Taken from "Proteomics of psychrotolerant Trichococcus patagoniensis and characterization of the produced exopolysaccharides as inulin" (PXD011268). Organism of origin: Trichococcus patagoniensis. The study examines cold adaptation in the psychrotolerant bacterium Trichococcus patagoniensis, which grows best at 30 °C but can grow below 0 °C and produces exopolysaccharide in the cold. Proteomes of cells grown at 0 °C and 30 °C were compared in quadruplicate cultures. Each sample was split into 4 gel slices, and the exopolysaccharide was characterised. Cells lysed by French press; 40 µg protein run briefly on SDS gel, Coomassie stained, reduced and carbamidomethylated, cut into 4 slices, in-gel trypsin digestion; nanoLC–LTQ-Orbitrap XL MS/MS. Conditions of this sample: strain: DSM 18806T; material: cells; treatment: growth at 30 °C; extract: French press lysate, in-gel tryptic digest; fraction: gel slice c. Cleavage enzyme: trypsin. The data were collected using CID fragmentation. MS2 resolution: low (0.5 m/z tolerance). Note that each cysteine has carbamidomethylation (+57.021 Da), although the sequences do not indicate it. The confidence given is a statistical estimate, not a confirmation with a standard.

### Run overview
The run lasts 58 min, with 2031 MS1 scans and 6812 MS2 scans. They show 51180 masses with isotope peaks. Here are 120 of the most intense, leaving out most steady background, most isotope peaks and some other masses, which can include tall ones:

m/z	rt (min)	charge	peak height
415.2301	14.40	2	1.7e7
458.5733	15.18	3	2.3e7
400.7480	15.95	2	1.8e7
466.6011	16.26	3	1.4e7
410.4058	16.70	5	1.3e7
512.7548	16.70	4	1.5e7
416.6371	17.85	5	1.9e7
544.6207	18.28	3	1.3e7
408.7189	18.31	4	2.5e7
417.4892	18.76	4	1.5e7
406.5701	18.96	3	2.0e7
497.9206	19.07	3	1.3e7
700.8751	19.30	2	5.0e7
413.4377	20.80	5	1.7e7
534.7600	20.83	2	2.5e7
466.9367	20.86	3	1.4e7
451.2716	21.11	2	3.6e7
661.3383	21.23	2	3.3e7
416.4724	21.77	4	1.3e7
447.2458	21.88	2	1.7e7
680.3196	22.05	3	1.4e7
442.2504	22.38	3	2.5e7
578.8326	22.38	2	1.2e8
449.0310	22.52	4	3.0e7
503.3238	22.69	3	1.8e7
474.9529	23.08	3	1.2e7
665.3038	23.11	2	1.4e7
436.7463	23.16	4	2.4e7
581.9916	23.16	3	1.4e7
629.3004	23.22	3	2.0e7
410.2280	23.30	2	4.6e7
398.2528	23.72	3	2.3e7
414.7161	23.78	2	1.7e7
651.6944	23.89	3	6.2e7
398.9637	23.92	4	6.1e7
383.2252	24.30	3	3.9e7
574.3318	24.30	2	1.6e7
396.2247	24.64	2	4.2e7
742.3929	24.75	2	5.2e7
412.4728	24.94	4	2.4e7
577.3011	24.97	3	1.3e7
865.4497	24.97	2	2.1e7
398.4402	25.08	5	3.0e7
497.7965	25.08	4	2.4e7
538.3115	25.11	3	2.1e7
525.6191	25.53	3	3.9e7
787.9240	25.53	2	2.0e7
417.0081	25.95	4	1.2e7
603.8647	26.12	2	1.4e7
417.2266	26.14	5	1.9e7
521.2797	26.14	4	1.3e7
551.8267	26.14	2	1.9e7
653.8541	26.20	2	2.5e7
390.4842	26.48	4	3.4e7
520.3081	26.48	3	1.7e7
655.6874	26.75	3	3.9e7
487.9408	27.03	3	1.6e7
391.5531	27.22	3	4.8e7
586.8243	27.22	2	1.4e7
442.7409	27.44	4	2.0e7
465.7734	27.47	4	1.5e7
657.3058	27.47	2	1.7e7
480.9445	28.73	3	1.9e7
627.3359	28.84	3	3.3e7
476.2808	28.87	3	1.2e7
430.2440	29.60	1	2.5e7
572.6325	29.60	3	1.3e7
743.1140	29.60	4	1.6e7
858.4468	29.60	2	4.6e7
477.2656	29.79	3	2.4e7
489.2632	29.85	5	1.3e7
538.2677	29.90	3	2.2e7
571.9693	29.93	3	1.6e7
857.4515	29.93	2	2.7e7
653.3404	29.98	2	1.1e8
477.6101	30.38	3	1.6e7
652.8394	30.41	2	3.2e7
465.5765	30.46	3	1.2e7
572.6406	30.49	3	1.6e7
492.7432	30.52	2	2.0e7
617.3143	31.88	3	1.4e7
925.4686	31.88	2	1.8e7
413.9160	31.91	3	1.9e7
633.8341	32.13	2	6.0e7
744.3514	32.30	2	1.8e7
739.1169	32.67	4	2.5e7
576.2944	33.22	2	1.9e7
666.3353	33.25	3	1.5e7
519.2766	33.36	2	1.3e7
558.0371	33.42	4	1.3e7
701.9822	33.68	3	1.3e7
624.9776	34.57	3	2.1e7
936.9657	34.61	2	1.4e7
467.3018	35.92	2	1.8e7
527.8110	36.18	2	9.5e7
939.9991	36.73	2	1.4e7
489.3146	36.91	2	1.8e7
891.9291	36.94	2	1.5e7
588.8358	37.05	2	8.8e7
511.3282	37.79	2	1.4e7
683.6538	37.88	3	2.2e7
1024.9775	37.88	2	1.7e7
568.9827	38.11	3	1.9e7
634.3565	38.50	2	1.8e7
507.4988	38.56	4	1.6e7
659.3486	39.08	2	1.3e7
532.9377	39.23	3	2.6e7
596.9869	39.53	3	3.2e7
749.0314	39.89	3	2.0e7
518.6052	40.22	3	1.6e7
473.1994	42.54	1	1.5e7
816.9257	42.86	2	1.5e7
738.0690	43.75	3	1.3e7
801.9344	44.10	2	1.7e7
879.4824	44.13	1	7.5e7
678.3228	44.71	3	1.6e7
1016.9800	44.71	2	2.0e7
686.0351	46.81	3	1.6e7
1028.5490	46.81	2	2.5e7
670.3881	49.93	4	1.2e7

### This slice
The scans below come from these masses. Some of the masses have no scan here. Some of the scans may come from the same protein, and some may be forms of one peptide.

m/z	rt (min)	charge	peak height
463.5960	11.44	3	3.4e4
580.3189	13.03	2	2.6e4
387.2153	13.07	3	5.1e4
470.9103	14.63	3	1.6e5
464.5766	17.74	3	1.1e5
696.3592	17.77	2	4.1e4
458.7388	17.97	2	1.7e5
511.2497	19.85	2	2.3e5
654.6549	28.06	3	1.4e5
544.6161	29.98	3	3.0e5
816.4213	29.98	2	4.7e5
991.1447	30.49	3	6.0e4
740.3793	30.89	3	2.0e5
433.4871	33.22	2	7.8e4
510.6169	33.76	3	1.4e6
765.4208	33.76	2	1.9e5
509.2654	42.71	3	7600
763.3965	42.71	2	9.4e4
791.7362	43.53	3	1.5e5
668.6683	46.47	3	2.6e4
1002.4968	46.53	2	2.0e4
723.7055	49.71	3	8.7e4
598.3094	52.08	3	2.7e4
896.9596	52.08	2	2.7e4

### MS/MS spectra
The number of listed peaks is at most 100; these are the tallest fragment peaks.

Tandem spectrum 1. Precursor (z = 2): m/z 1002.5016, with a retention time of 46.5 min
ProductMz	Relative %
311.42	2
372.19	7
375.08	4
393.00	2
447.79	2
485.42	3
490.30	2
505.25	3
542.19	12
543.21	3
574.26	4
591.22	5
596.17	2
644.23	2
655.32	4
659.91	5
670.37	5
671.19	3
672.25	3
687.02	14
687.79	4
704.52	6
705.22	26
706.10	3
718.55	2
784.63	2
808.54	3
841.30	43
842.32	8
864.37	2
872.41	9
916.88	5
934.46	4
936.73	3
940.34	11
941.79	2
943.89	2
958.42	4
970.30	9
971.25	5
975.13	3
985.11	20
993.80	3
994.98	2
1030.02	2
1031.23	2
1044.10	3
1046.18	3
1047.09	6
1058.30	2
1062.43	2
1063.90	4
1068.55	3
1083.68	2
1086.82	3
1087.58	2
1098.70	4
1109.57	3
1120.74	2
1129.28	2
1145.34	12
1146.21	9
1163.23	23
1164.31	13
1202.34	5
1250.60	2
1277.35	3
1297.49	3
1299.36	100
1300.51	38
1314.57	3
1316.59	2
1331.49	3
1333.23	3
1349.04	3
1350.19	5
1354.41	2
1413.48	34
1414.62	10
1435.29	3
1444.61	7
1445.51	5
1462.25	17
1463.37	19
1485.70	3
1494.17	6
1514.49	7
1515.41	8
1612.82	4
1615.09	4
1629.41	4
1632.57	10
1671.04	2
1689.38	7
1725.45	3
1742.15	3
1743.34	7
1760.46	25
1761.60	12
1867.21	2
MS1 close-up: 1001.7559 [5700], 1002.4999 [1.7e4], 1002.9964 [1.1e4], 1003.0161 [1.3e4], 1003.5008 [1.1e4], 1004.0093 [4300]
Labelled peaks:
- 542.19: y6
- 655.32: y7 +I
- 841.30: y8 +W
- 940.34: y9 +V
- 1202.34: y11 +DF
- 1299.36: y12 +P
- 1413.48: y13 +N
- 1514.49: y14 +T
- 872.41: y16++ +ND
- 375.08: b3 +M[+15.9949]IN
- 705.22: b6 +DTN
- 1163.23: b10
- 1462.25: b12 +WI
- 1632.57: b14 +GL
- 1689.38: b15 +G
- 1760.46: b16 +A
- 687.02: b6-H2O
- 1046.18: b9-H2O
- 1047.09: b9-NH3
- 1145.34: b10-H2O
- 543.21: y6 isotope
- 706.10: b6 isotope
- 842.32: y8 isotope
- 1164.31: b10 isotope
- 1300.51: y12 isotope
- 1414.62: y13 isotope
- 1463.37: b12 isotope
- 1515.41: y14 isotope
- 1761.60: b16 isotope
Candidates:
#1 M[+15.9949]INDTNPDFVWIGLGAPK (prob. 99%)

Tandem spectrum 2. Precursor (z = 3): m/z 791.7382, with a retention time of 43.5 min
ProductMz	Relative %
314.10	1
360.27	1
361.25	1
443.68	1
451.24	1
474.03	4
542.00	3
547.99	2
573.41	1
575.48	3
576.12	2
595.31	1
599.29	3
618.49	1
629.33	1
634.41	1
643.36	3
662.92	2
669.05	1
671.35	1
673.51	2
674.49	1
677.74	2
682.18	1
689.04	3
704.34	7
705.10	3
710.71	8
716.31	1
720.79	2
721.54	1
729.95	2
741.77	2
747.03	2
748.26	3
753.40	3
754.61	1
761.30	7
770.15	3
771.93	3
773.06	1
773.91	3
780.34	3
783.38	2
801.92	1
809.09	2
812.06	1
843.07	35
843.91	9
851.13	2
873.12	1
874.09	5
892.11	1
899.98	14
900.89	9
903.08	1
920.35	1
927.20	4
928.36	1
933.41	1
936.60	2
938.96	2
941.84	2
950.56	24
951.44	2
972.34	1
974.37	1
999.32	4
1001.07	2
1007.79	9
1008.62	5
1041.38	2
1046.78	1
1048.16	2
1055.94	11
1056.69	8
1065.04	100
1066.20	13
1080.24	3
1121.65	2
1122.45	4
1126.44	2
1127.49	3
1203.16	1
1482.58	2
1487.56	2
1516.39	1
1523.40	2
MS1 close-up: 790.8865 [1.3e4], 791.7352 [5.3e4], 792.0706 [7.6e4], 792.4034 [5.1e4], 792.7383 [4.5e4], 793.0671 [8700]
Labelled peaks:
- 927.20: y9
- 843.07: y15++
- 899.98: y16++ +N
- 950.56: y17++ +T
- 1007.79: y18++ +D
- 1065.04: y19++ +N
- 710.71: y19+++
- 1121.65: y20++ +I
- 474.03: b4
- 689.04: b6 +TN
- 1048.16: b9 +PDF
- 1055.94: y19-H2O++
- 1056.69: y19-NH3++
- 928.36: y9 isotope
Candidates:
#1 MINDTNPDFVWIGLGAPKQEK (prob. 99%)

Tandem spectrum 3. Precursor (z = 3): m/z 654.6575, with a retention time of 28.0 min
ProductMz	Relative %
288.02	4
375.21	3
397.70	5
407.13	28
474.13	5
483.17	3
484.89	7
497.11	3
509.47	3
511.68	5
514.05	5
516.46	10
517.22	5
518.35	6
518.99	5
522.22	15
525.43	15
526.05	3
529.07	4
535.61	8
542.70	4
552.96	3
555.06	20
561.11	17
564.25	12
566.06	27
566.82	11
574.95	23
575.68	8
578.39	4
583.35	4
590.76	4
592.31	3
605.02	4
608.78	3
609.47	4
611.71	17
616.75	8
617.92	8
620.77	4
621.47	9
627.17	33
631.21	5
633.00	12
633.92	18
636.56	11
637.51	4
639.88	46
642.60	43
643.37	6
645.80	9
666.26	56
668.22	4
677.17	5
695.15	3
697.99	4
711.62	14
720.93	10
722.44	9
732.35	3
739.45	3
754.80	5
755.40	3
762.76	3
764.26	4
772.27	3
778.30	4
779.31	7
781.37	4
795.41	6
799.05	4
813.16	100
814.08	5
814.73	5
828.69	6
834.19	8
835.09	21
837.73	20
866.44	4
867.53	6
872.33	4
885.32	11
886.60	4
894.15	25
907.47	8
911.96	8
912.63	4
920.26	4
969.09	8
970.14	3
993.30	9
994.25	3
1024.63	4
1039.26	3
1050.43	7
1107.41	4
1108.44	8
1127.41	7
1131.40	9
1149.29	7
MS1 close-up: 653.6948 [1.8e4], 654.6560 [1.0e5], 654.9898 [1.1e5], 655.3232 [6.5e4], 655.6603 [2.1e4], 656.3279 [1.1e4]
Labelled peaks:
- 813.16: y7
- 407.13: y7++
- 911.96: y8 +V
- 1127.41: y11 +GTG
- 564.25: y11++
- 835.09: b7
- 993.30: b9 +GT
- 525.43: b10++ +G
- 1149.29: b11 +V
- 837.73: b16++
- 633.00: y6-NH3
- 555.06: y11-H2O++
- 611.71: y12-H2O++
- 516.46: b10-H2O++
- 1131.40: b11-H2O
- 566.06: b11-H2O++
- 885.32: b17-H2O++
- 574.95: b5 or b11++
- 894.15: b17++ or y8-H2O
- 814.08: y7 isotope
- 994.25: b9 isotope
Candidates:
#1 M[+15.9949]EKIGFIGTGVM[+31.9898]GSSMIR (prob. 80%)
#2 M[+15.9949]EKIGFIGTGVMGSSM[+31.9898]IR (prob. 10%)
The peaks do not settle the modification site.

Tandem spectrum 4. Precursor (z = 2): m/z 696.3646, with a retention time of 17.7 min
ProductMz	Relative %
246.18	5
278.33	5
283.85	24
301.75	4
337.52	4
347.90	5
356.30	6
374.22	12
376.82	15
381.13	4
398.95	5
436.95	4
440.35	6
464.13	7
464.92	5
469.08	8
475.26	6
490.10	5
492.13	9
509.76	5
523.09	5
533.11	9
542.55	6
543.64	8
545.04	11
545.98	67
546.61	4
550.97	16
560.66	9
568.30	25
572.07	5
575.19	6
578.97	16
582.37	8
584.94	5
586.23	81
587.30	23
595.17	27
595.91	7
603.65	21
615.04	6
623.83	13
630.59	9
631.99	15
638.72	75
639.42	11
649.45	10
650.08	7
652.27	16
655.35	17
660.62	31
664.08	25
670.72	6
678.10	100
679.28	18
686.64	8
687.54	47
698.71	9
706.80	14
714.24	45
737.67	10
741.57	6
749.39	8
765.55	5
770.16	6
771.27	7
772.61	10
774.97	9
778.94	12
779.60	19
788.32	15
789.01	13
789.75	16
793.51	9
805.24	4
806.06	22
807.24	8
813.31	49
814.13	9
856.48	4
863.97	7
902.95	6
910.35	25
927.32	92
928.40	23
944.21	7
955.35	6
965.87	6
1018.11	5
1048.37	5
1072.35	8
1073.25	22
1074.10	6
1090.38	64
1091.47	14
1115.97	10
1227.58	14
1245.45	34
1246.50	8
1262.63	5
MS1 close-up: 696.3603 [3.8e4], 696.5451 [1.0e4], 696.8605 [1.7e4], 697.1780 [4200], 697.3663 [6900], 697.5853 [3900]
Labelled peaks:
- 374.22: y3 +KVK
- 586.23: y5 +PD
- 714.24: y6 +Q
- 813.31: y7 +V
- 927.32: y8 +N
- 464.13: y8++
- 1090.38: y9 +Y
- 545.98: y9++
- 595.17: y10++ +V
- 638.72: y11++ +S
- 578.97: b5
- 678.10: b6 +V
- 806.06: b7 +Q
- 1245.45: b11
- 910.35: y8-NH3
- 1072.35: y9-H2O
- 436.95: a4
- 687.54: parent-H2O++
- 587.30: y5 isotope
- 679.28: b6 isotope
- 807.24: b7 isotope
- 814.13: y7 isotope
- 928.40: y8 isotope
- 1091.47: y9 isotope
- 1246.50: b11 isotope
Candidates:
#1 DSVYNVQPDKVK (prob. 99%)

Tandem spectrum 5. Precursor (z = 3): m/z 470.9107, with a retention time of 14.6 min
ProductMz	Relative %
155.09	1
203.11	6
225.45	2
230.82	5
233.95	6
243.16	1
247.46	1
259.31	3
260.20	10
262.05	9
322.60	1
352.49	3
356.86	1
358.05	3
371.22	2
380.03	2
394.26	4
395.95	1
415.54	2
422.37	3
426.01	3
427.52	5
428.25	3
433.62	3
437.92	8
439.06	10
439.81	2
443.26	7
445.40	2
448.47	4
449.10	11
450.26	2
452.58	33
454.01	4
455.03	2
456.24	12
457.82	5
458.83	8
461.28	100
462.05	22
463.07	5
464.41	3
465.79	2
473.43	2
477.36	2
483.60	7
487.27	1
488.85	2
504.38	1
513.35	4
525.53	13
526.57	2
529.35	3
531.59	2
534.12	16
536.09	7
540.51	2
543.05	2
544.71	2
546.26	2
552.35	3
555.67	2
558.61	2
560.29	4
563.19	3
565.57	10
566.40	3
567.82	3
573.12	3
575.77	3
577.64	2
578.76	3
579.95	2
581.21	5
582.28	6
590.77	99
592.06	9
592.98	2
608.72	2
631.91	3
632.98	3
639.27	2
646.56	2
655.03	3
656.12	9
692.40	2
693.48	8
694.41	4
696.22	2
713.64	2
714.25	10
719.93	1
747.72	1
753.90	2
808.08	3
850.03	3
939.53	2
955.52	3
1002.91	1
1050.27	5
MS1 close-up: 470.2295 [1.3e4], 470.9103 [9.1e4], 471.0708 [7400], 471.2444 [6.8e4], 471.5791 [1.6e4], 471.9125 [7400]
Labelled peaks:
- 513.35: y4
- 714.25: y7 +GSG
- 534.12: y11++
- 590.77: y12++ +L
- 656.12: y13++ +M
- 529.35: b5
- 632.98: b13++
- 461.28: y10-H2O++
- 525.53: y11-H2O++
- 203.11: a2
Candidates:
#1 VMLQGPAGSGQHTK (prob. 99%)

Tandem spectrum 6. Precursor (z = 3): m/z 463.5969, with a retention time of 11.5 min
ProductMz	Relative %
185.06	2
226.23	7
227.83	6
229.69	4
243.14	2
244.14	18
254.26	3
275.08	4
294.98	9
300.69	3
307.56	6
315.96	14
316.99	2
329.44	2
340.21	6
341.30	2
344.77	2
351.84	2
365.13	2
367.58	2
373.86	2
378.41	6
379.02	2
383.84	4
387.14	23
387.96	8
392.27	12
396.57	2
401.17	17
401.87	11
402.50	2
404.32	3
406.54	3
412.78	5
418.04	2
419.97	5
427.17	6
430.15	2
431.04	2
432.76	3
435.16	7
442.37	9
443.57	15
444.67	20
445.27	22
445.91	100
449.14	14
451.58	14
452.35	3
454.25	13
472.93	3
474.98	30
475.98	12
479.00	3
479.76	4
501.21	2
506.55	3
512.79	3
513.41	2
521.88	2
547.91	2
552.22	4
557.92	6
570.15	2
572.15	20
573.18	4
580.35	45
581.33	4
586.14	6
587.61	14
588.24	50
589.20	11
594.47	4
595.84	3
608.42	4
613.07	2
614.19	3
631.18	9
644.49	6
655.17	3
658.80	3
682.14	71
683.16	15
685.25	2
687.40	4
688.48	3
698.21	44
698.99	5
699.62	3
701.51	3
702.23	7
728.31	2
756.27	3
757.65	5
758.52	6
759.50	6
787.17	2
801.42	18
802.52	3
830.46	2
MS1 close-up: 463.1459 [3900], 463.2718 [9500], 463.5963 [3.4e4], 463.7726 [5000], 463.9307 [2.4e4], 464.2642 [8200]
Labelled peaks:
- 275.08: y3 +GAK
- 474.98: y5 +AE
- 588.24: y6 +I
- 687.40: y7 +V
- 580.35: y12++
- 445.27: b4
- 631.18: b6 +AD
- 702.23: b7 +A
- 801.42: b8 +V
- 401.17: b8++
- 392.27: b8-H2O++
- 387.14: y4-NH3 or y12+++
- 475.98: y5 isotope
- 589.20: y6 isotope
- 802.52: b8 isotope
Candidates:
#1 TKSKADAVIAEGAK (prob. 99%)

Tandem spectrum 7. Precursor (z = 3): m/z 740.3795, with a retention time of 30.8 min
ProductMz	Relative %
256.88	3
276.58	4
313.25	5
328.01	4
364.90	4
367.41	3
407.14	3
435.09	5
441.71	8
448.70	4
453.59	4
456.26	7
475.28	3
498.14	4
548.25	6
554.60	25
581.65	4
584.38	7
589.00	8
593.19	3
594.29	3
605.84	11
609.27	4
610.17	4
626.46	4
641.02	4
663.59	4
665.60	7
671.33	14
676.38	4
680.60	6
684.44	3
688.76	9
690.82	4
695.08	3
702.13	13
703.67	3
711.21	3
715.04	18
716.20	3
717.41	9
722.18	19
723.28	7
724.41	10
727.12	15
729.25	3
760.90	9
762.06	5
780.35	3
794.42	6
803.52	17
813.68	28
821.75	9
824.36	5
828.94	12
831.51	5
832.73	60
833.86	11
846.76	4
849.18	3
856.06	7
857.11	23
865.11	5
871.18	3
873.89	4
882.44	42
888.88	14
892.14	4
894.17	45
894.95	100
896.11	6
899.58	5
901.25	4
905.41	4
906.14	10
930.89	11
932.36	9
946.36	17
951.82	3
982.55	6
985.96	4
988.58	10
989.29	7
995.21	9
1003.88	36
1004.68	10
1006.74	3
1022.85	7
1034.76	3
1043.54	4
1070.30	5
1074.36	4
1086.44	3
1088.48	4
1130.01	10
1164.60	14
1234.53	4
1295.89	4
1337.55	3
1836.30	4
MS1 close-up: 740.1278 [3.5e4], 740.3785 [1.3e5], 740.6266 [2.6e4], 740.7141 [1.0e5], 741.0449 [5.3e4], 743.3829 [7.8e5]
Labelled peaks:
- 1234.53: y10
- 688.76: y12++ +AA
- 760.90: y14++ +GS
- 832.73: y16++ +GS
- 882.44: y17++ +V
- 1003.88: y19++ +DQ
- 456.26: b4
- 475.28: y4-NH3
- 717.41: y6-NH3
- 995.21: y19-H2O++
- 671.33: a7
- 946.36: b18++ or y18++
Candidates:
#1 VIDQVGSGSAANWSLKNYGPR (prob. 99%)

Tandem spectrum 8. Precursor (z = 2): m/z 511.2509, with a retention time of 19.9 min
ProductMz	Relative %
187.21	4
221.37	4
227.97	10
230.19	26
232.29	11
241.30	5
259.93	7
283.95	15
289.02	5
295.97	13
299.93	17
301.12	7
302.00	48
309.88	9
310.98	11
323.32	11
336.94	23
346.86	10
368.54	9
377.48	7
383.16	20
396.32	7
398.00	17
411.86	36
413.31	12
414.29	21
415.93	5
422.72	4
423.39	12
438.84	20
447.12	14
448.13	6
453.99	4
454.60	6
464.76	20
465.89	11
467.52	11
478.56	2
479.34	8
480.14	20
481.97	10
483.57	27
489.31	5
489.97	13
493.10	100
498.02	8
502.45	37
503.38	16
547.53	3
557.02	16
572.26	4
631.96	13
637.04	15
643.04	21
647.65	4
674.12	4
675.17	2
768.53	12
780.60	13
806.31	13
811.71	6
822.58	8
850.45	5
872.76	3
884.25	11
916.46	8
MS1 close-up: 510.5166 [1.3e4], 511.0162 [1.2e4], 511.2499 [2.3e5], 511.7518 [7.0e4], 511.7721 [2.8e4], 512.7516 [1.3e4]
Labelled peaks: no assignments
Candidates: none found

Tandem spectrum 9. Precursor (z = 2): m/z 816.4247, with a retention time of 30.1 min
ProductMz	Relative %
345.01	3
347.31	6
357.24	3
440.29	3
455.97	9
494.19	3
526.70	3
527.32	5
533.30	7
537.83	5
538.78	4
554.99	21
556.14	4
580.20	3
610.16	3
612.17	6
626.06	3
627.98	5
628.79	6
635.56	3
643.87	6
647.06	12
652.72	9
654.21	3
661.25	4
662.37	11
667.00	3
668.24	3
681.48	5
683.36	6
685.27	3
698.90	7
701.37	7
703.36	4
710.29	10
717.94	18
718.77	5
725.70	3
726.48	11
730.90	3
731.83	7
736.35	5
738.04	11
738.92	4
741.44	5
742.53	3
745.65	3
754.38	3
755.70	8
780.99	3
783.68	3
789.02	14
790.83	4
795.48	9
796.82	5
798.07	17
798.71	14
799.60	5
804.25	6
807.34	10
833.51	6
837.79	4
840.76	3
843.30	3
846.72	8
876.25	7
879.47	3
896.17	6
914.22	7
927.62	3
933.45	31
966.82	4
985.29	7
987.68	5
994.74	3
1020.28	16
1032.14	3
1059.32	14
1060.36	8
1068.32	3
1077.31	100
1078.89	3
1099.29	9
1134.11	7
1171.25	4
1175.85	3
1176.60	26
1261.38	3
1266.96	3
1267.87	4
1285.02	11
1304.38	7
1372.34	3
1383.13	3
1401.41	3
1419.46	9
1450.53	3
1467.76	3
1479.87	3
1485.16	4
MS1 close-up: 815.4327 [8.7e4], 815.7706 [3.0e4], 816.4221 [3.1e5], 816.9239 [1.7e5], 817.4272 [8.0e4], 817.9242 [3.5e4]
Against scan 7, the neutral mass is about 587.28 Da lighter. Recurring here: scan 7's b4. Shifted by that mass, divided by the ion's charge: scan 7's y10 to 647.06 (y5 here), y19++ to 710.29 (y14++ here).
Labelled peaks:
- 647.06: y5
- 717.94: y6 +A
- 789.02: y7 +A
- 876.25: y8 +S
- 933.45: y9 +G
- 1020.28: y10 +S
- 1077.31: y11 +G
- 1176.60: y12 +V
- 1304.38: y13 +Q
- 652.72: y13++
- 1419.46: y14 +D
- 710.29: y14++
- 455.97: b4
- 554.99: b5 +V
- 612.17: b6 +G
- 843.30: b9 +SGS
- 914.22: b10 +A
- 985.29: b11 +A
- 1099.29: b12 +N
- 1372.34: b14 +WS
- 1059.32: y11-H2O
- 1401.41: y14-H2O
- 738.04: b8-H2O
- 896.17: b10-H2O
- 807.34: parent-H2O++
- 556.14: b5 isotope
- 718.77: y6 isotope
- 738.92: b8-H2O isotope
- 1060.36: y11-H2O isotope
Candidates:
#1 VIDQVGSGSAANWSLK (prob. 99%)

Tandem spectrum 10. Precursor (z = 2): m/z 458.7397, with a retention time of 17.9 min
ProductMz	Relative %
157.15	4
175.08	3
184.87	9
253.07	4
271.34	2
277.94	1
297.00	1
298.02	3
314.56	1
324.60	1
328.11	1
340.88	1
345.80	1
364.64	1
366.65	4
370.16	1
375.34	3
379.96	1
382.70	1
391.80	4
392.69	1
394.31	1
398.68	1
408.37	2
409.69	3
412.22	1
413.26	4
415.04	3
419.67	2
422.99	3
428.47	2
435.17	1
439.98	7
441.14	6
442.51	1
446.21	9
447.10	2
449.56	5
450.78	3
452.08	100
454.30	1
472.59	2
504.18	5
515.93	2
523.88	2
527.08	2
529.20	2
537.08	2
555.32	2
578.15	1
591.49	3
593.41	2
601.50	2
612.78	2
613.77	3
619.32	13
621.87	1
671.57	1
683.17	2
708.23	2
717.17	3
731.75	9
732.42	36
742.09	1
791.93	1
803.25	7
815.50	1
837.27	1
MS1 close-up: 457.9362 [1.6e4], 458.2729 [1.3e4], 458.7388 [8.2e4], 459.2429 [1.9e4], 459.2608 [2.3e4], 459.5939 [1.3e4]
Labelled peaks:
- 175.08: y1 +R
- 375.34: y3 +AE
- 504.18: y4 +E
- 619.32: y5 +D
- 732.42: y6 +L
- 366.65: y6++
- 803.25: y7 +A
- 184.87: b2 +IA
- 298.02: b3 +L
- 413.26: b4 +D
Candidates:
#1 IALDEAER (prob. 99%)

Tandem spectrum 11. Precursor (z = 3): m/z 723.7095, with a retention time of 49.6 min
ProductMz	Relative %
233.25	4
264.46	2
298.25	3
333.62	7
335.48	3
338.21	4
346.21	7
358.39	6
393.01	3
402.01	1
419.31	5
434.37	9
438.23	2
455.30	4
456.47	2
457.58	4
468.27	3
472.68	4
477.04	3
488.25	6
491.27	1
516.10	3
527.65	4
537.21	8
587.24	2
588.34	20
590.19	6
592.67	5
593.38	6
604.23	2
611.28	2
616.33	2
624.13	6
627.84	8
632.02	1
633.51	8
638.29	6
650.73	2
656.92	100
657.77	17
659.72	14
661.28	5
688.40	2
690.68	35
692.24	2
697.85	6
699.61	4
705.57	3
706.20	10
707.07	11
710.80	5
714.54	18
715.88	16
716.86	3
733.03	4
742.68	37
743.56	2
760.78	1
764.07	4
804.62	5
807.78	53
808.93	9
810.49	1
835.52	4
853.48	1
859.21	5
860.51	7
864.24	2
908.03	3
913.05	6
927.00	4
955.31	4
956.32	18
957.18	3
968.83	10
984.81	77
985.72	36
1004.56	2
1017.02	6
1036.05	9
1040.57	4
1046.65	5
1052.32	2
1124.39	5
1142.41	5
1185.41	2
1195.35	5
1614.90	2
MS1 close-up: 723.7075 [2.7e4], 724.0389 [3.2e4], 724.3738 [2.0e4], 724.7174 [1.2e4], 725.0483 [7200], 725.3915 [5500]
Labelled peaks:
- 338.21: y2 +YR
- 810.49: y7
- 742.68: y13++
- 1614.90: y14 +M
- 807.78: y14++
- 956.32: y17++ +PSL
- 984.81: y18++ +G
- 656.92: y18+++
- 690.68: y19+++ +T
- 706.20: y6-NH3
- 537.21: b6-H2O
Candidates:
#1 VTGPSLMGEIFNISAEKGYR (prob. 99%)

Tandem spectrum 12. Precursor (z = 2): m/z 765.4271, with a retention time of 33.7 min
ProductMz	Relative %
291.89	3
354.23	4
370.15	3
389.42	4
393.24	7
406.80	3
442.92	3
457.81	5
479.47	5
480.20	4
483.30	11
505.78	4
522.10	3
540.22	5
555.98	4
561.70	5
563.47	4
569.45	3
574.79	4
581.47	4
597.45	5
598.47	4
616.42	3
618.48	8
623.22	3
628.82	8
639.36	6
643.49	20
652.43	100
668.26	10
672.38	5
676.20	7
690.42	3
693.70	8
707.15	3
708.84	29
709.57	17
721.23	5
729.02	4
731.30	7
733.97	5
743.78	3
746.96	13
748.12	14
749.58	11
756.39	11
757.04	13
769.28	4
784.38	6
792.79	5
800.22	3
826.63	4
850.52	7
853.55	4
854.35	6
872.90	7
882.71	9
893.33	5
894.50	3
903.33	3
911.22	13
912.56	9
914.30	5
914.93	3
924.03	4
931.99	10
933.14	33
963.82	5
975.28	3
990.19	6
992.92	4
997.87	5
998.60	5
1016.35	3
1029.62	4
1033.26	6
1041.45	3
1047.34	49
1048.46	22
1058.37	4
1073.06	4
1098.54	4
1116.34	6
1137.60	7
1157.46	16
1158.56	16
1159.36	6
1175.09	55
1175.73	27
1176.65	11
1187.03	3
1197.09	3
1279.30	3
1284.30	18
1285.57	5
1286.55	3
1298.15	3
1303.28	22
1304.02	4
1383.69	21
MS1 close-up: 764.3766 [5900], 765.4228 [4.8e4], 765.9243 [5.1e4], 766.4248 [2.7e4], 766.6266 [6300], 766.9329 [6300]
Labelled peaks:
- 540.22: y4
- 668.26: y6 +AG
- 769.28: y7 +T
- 1047.34: y9 +DY
- 1175.09: y10 +Q
- 1303.28: y11 +K
- 652.43: y11++
- 708.84: y12++ +L
- 483.30: b4
- 933.14: b8
- 990.19: b9 +G
- 1284.30: b11 +FF
- 1383.69: b12 +V
- 522.10: y4-H2O
- 914.30: y8-H2O
- 1157.46: y10-H2O
- 756.39: parent-H2O++
- 757.04: parent-NH3++
- 1048.46: y9 isotope
Candidates:
#1 ILKQDYTAGFFVK (prob. 99%)

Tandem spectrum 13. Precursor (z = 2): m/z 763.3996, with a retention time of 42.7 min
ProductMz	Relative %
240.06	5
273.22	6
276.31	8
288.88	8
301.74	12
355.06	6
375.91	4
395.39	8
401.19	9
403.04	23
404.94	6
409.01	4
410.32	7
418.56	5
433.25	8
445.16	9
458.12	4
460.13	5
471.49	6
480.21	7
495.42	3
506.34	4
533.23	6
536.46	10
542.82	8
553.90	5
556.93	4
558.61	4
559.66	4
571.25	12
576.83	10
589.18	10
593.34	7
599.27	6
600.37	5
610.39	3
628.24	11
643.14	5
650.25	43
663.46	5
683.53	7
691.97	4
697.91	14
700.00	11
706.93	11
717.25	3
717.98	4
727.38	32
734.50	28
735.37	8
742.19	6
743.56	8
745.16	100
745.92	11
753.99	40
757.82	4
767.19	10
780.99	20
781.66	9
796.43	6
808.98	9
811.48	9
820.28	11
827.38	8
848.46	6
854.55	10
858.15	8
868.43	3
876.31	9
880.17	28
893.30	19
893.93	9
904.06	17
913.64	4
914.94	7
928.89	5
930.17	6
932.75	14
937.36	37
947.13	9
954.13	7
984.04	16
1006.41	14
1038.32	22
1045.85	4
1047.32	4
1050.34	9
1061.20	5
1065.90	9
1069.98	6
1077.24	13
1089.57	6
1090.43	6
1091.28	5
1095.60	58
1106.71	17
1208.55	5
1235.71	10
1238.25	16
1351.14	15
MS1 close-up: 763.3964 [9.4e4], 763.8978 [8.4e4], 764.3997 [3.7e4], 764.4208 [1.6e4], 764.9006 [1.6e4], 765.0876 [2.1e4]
Labelled peaks:
- 650.25: y6
- 780.99: y7 +M
- 880.17: y8 +V
- 937.36: y9 +G
- 1038.32: y10 +T
- 1095.60: y11 +G
- 1208.55: y12 +I
- 706.93: y14++ +GF
- 589.18: b6
- 745.16: b8 +GV
- 876.31: b9 +M
- 1238.25: b13
- 1077.24: y11-H2O
- 571.25: b6-H2O
- 628.24: b7-H2O
- 727.38: b8-H2O
- 858.15: b9-H2O
- 403.04: a4
- 717.25: a8
- 753.99: parent-H2O++
Candidates:
#1 IGFIGTGVMGSSMIR (prob. 99%)

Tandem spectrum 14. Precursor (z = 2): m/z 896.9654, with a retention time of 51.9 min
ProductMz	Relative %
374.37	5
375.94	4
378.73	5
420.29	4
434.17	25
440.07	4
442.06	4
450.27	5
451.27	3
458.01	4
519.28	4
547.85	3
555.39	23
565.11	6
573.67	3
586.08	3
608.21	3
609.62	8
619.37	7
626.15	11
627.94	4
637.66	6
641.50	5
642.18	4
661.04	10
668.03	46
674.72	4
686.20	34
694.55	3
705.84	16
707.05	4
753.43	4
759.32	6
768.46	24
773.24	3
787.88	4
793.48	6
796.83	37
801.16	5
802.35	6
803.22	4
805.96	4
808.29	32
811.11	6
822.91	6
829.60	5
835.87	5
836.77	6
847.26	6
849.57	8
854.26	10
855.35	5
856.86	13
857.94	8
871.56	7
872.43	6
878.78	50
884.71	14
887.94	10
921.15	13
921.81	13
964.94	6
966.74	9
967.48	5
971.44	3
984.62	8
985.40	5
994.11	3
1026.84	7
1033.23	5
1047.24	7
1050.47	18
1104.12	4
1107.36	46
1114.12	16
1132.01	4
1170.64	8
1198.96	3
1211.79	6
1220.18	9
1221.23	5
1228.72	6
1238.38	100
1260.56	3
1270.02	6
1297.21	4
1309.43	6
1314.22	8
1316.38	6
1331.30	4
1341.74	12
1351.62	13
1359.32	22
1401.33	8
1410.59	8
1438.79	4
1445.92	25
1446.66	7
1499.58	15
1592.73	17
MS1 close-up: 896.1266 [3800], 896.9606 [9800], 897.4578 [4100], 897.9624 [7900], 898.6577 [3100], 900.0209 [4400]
Compared with scan 11, this peptide measures about 376.19 Da lighter. Shifted by that mass, divided by the ion's charge: that scan's y7 to 434.17 (y4 here), y14 to 1238.38 (y11 here), y17++ to 768.46 (y14++ here), y18++ to 796.83 (y15++ here).
Labelled peaks:
- 434.17: y4
- 661.04: y6 +NI
- 808.29: y7 +F
- 921.15: y8 +I
- 1050.47: y9 +E
- 1107.36: y10 +G
- 1238.38: y11 +M
- 1351.62: y12 +L
- 768.46: y14++ +PS
- 1592.73: y15 +G
- 796.83: y15++
- 442.06: b5
- 555.39: b6 +L
- 686.20: b7 +M
- 1446.66: b14
- 854.26: b9-H2O
- 967.48: b10-H2O
- 1341.74: b13-H2O
- 1499.58: b15-H2O
- 887.94: parent-H2O++
- 855.35: b9-H2O isotope
Candidates:
#1 VTGPSLMGEIFNISAEK (prob. 99%)

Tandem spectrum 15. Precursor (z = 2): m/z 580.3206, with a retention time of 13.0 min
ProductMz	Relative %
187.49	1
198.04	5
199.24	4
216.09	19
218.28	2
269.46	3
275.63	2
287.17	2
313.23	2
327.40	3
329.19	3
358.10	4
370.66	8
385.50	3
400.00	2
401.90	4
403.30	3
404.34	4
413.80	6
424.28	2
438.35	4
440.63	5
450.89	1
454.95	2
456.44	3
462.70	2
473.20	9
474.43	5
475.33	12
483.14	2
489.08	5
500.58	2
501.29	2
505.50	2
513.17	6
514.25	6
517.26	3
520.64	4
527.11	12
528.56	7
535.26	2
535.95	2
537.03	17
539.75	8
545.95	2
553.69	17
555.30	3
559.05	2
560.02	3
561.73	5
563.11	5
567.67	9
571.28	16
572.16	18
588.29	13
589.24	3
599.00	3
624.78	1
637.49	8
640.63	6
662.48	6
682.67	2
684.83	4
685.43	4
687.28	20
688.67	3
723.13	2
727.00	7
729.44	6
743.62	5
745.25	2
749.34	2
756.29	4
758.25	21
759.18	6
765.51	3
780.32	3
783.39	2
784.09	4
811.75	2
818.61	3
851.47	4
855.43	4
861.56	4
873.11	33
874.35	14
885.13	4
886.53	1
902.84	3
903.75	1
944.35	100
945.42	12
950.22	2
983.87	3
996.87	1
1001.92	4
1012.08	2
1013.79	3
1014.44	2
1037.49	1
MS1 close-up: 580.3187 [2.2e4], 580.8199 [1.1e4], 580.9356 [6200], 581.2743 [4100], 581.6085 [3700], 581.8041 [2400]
Relative to scan 6, the neutral mass is about 229.14 Da lighter. Shared peaks include that scan's y5, y6 and y7. Shifted by that mass: that scan's b4 to 216.09 (b2 here), b7 to 473.20 (b5 here), b8 to 572.16 (b6 here).
Labelled peaks:
- 475.33: y5
- 588.29: y6 +I
- 687.28: y7 +V
- 758.25: y8 +A
- 873.11: y9 +D
- 944.35: y10 +A
- 537.03: y11++ +K
- 216.09: b2 +SK
- 287.17: b3 +A
- 473.20: b5 +DA
- 572.16: b6 +V
- 756.29: b8 +IA
- 855.43: y9-H2O
- 198.04: b2-H2O
- 589.24: y6 isotope
- 759.18: y8 isotope
- 945.42: y10 isotope
Candidates:
#1 SKADAVIAEGAK (prob. 99%)

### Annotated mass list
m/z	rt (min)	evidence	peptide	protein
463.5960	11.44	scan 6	TKSKADAVIAEGAK	3-hydroxyisobutyrate dehydrogenase (A0A2T5IR08)
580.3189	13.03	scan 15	SKADAVIAEGAK	3-hydroxyisobutyrate dehydrogenase (A0A2T5IR08)
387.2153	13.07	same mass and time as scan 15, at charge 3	SKADAVIAEGAK	3-hydroxyisobutyrate dehydrogenase (A0A2T5IR08)
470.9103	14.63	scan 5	VMLQGPAGSGQHTK	3-hydroxyisobutyrate dehydrogenase (A0A2T5IR08)
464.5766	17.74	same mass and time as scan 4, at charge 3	DSVYNVQPDKVK	N-acetylglucosaminyldiphosphoundecaprenol N-acetyl-beta-D-mannosaminyltransferase (A0A2T5IQ26)
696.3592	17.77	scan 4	DSVYNVQPDKVK	N-acetylglucosaminyldiphosphoundecaprenol N-acetyl-beta-D-mannosaminyltransferase (A0A2T5IQ26)
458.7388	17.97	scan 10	IALDEAER	3-hydroxyisobutyrate dehydrogenase (A0A2T5IR08)
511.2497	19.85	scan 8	not assigned	-
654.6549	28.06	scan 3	M[+15.9949]EKIGFIGTGVM[+31.9898]GSSMIR (site uncertain)	3-hydroxyisobutyrate dehydrogenase (A0A2T5IR08)
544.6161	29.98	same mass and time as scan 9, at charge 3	VIDQVGSGSAANWSLK	3-hydroxyisobutyrate dehydrogenase (A0A2T5IR08)
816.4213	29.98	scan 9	VIDQVGSGSAANWSLK	3-hydroxyisobutyrate dehydrogenase (A0A2T5IR08)
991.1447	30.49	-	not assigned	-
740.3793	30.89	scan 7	VIDQVGSGSAANWSLKNYGPR	3-hydroxyisobutyrate dehydrogenase (A0A2T5IR08)
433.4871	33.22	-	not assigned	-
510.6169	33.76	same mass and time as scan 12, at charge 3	ILKQDYTAGFFVK	3-hydroxyisobutyrate dehydrogenase (A0A2T5IR08)
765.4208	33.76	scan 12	ILKQDYTAGFFVK	3-hydroxyisobutyrate dehydrogenase (A0A2T5IR08)
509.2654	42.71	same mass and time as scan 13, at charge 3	IGFIGTGVMGSSMIR	3-hydroxyisobutyrate dehydrogenase (A0A2T5IR08)
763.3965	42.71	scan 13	IGFIGTGVMGSSMIR	3-hydroxyisobutyrate dehydrogenase (A0A2T5IR08)
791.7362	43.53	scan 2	MINDTNPDFVWIGLGAPKQEK	N-acetylglucosaminyldiphosphoundecaprenol N-acetyl-beta-D-mannosaminyltransferase (A0A2T5IQ26)
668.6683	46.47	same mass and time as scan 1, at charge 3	M[+15.9949]INDTNPDFVWIGLGAPK	N-acetylglucosaminyldiphosphoundecaprenol N-acetyl-beta-D-mannosaminyltransferase (A0A2T5IQ26)
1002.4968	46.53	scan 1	M[+15.9949]INDTNPDFVWIGLGAPK	N-acetylglucosaminyldiphosphoundecaprenol N-acetyl-beta-D-mannosaminyltransferase (A0A2T5IQ26)
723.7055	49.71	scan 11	VTGPSLMGEIFNISAEKGYR	N-acetylglucosaminyldiphosphoundecaprenol N-acetyl-beta-D-mannosaminyltransferase (A0A2T5IQ26)
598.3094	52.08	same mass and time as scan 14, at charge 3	VTGPSLMGEIFNISAEK	N-acetylglucosaminyldiphosphoundecaprenol N-acetyl-beta-D-mannosaminyltransferase (A0A2T5IQ26)
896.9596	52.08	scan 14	VTGPSLMGEIFNISAEK	N-acetylglucosaminyldiphosphoundecaprenol N-acetyl-beta-D-mannosaminyltransferase (A0A2T5IQ26)

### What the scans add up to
- Scans 1, 2, 4, 11 and 14: 5 peptides of N-acetylglucosaminyldiphosphoundecaprenol N-acetyl-beta-D-mannosaminyltransferase (C8U37_10236, A0A2T5IQ26). These scans cover residues 9-20, 120-139 and 188-208 of its 279 residues.
- Scans 3, 5, 6, 7, 9, 10, 12, 13 and 15: 9 peptides of 3-hydroxyisobutyrate dehydrogenase (C8U37_10194, A0A2T5IR08). These scans cover residues 1-18, 33-46, 158-171, 202-235 and 243-250 of its 288 residues.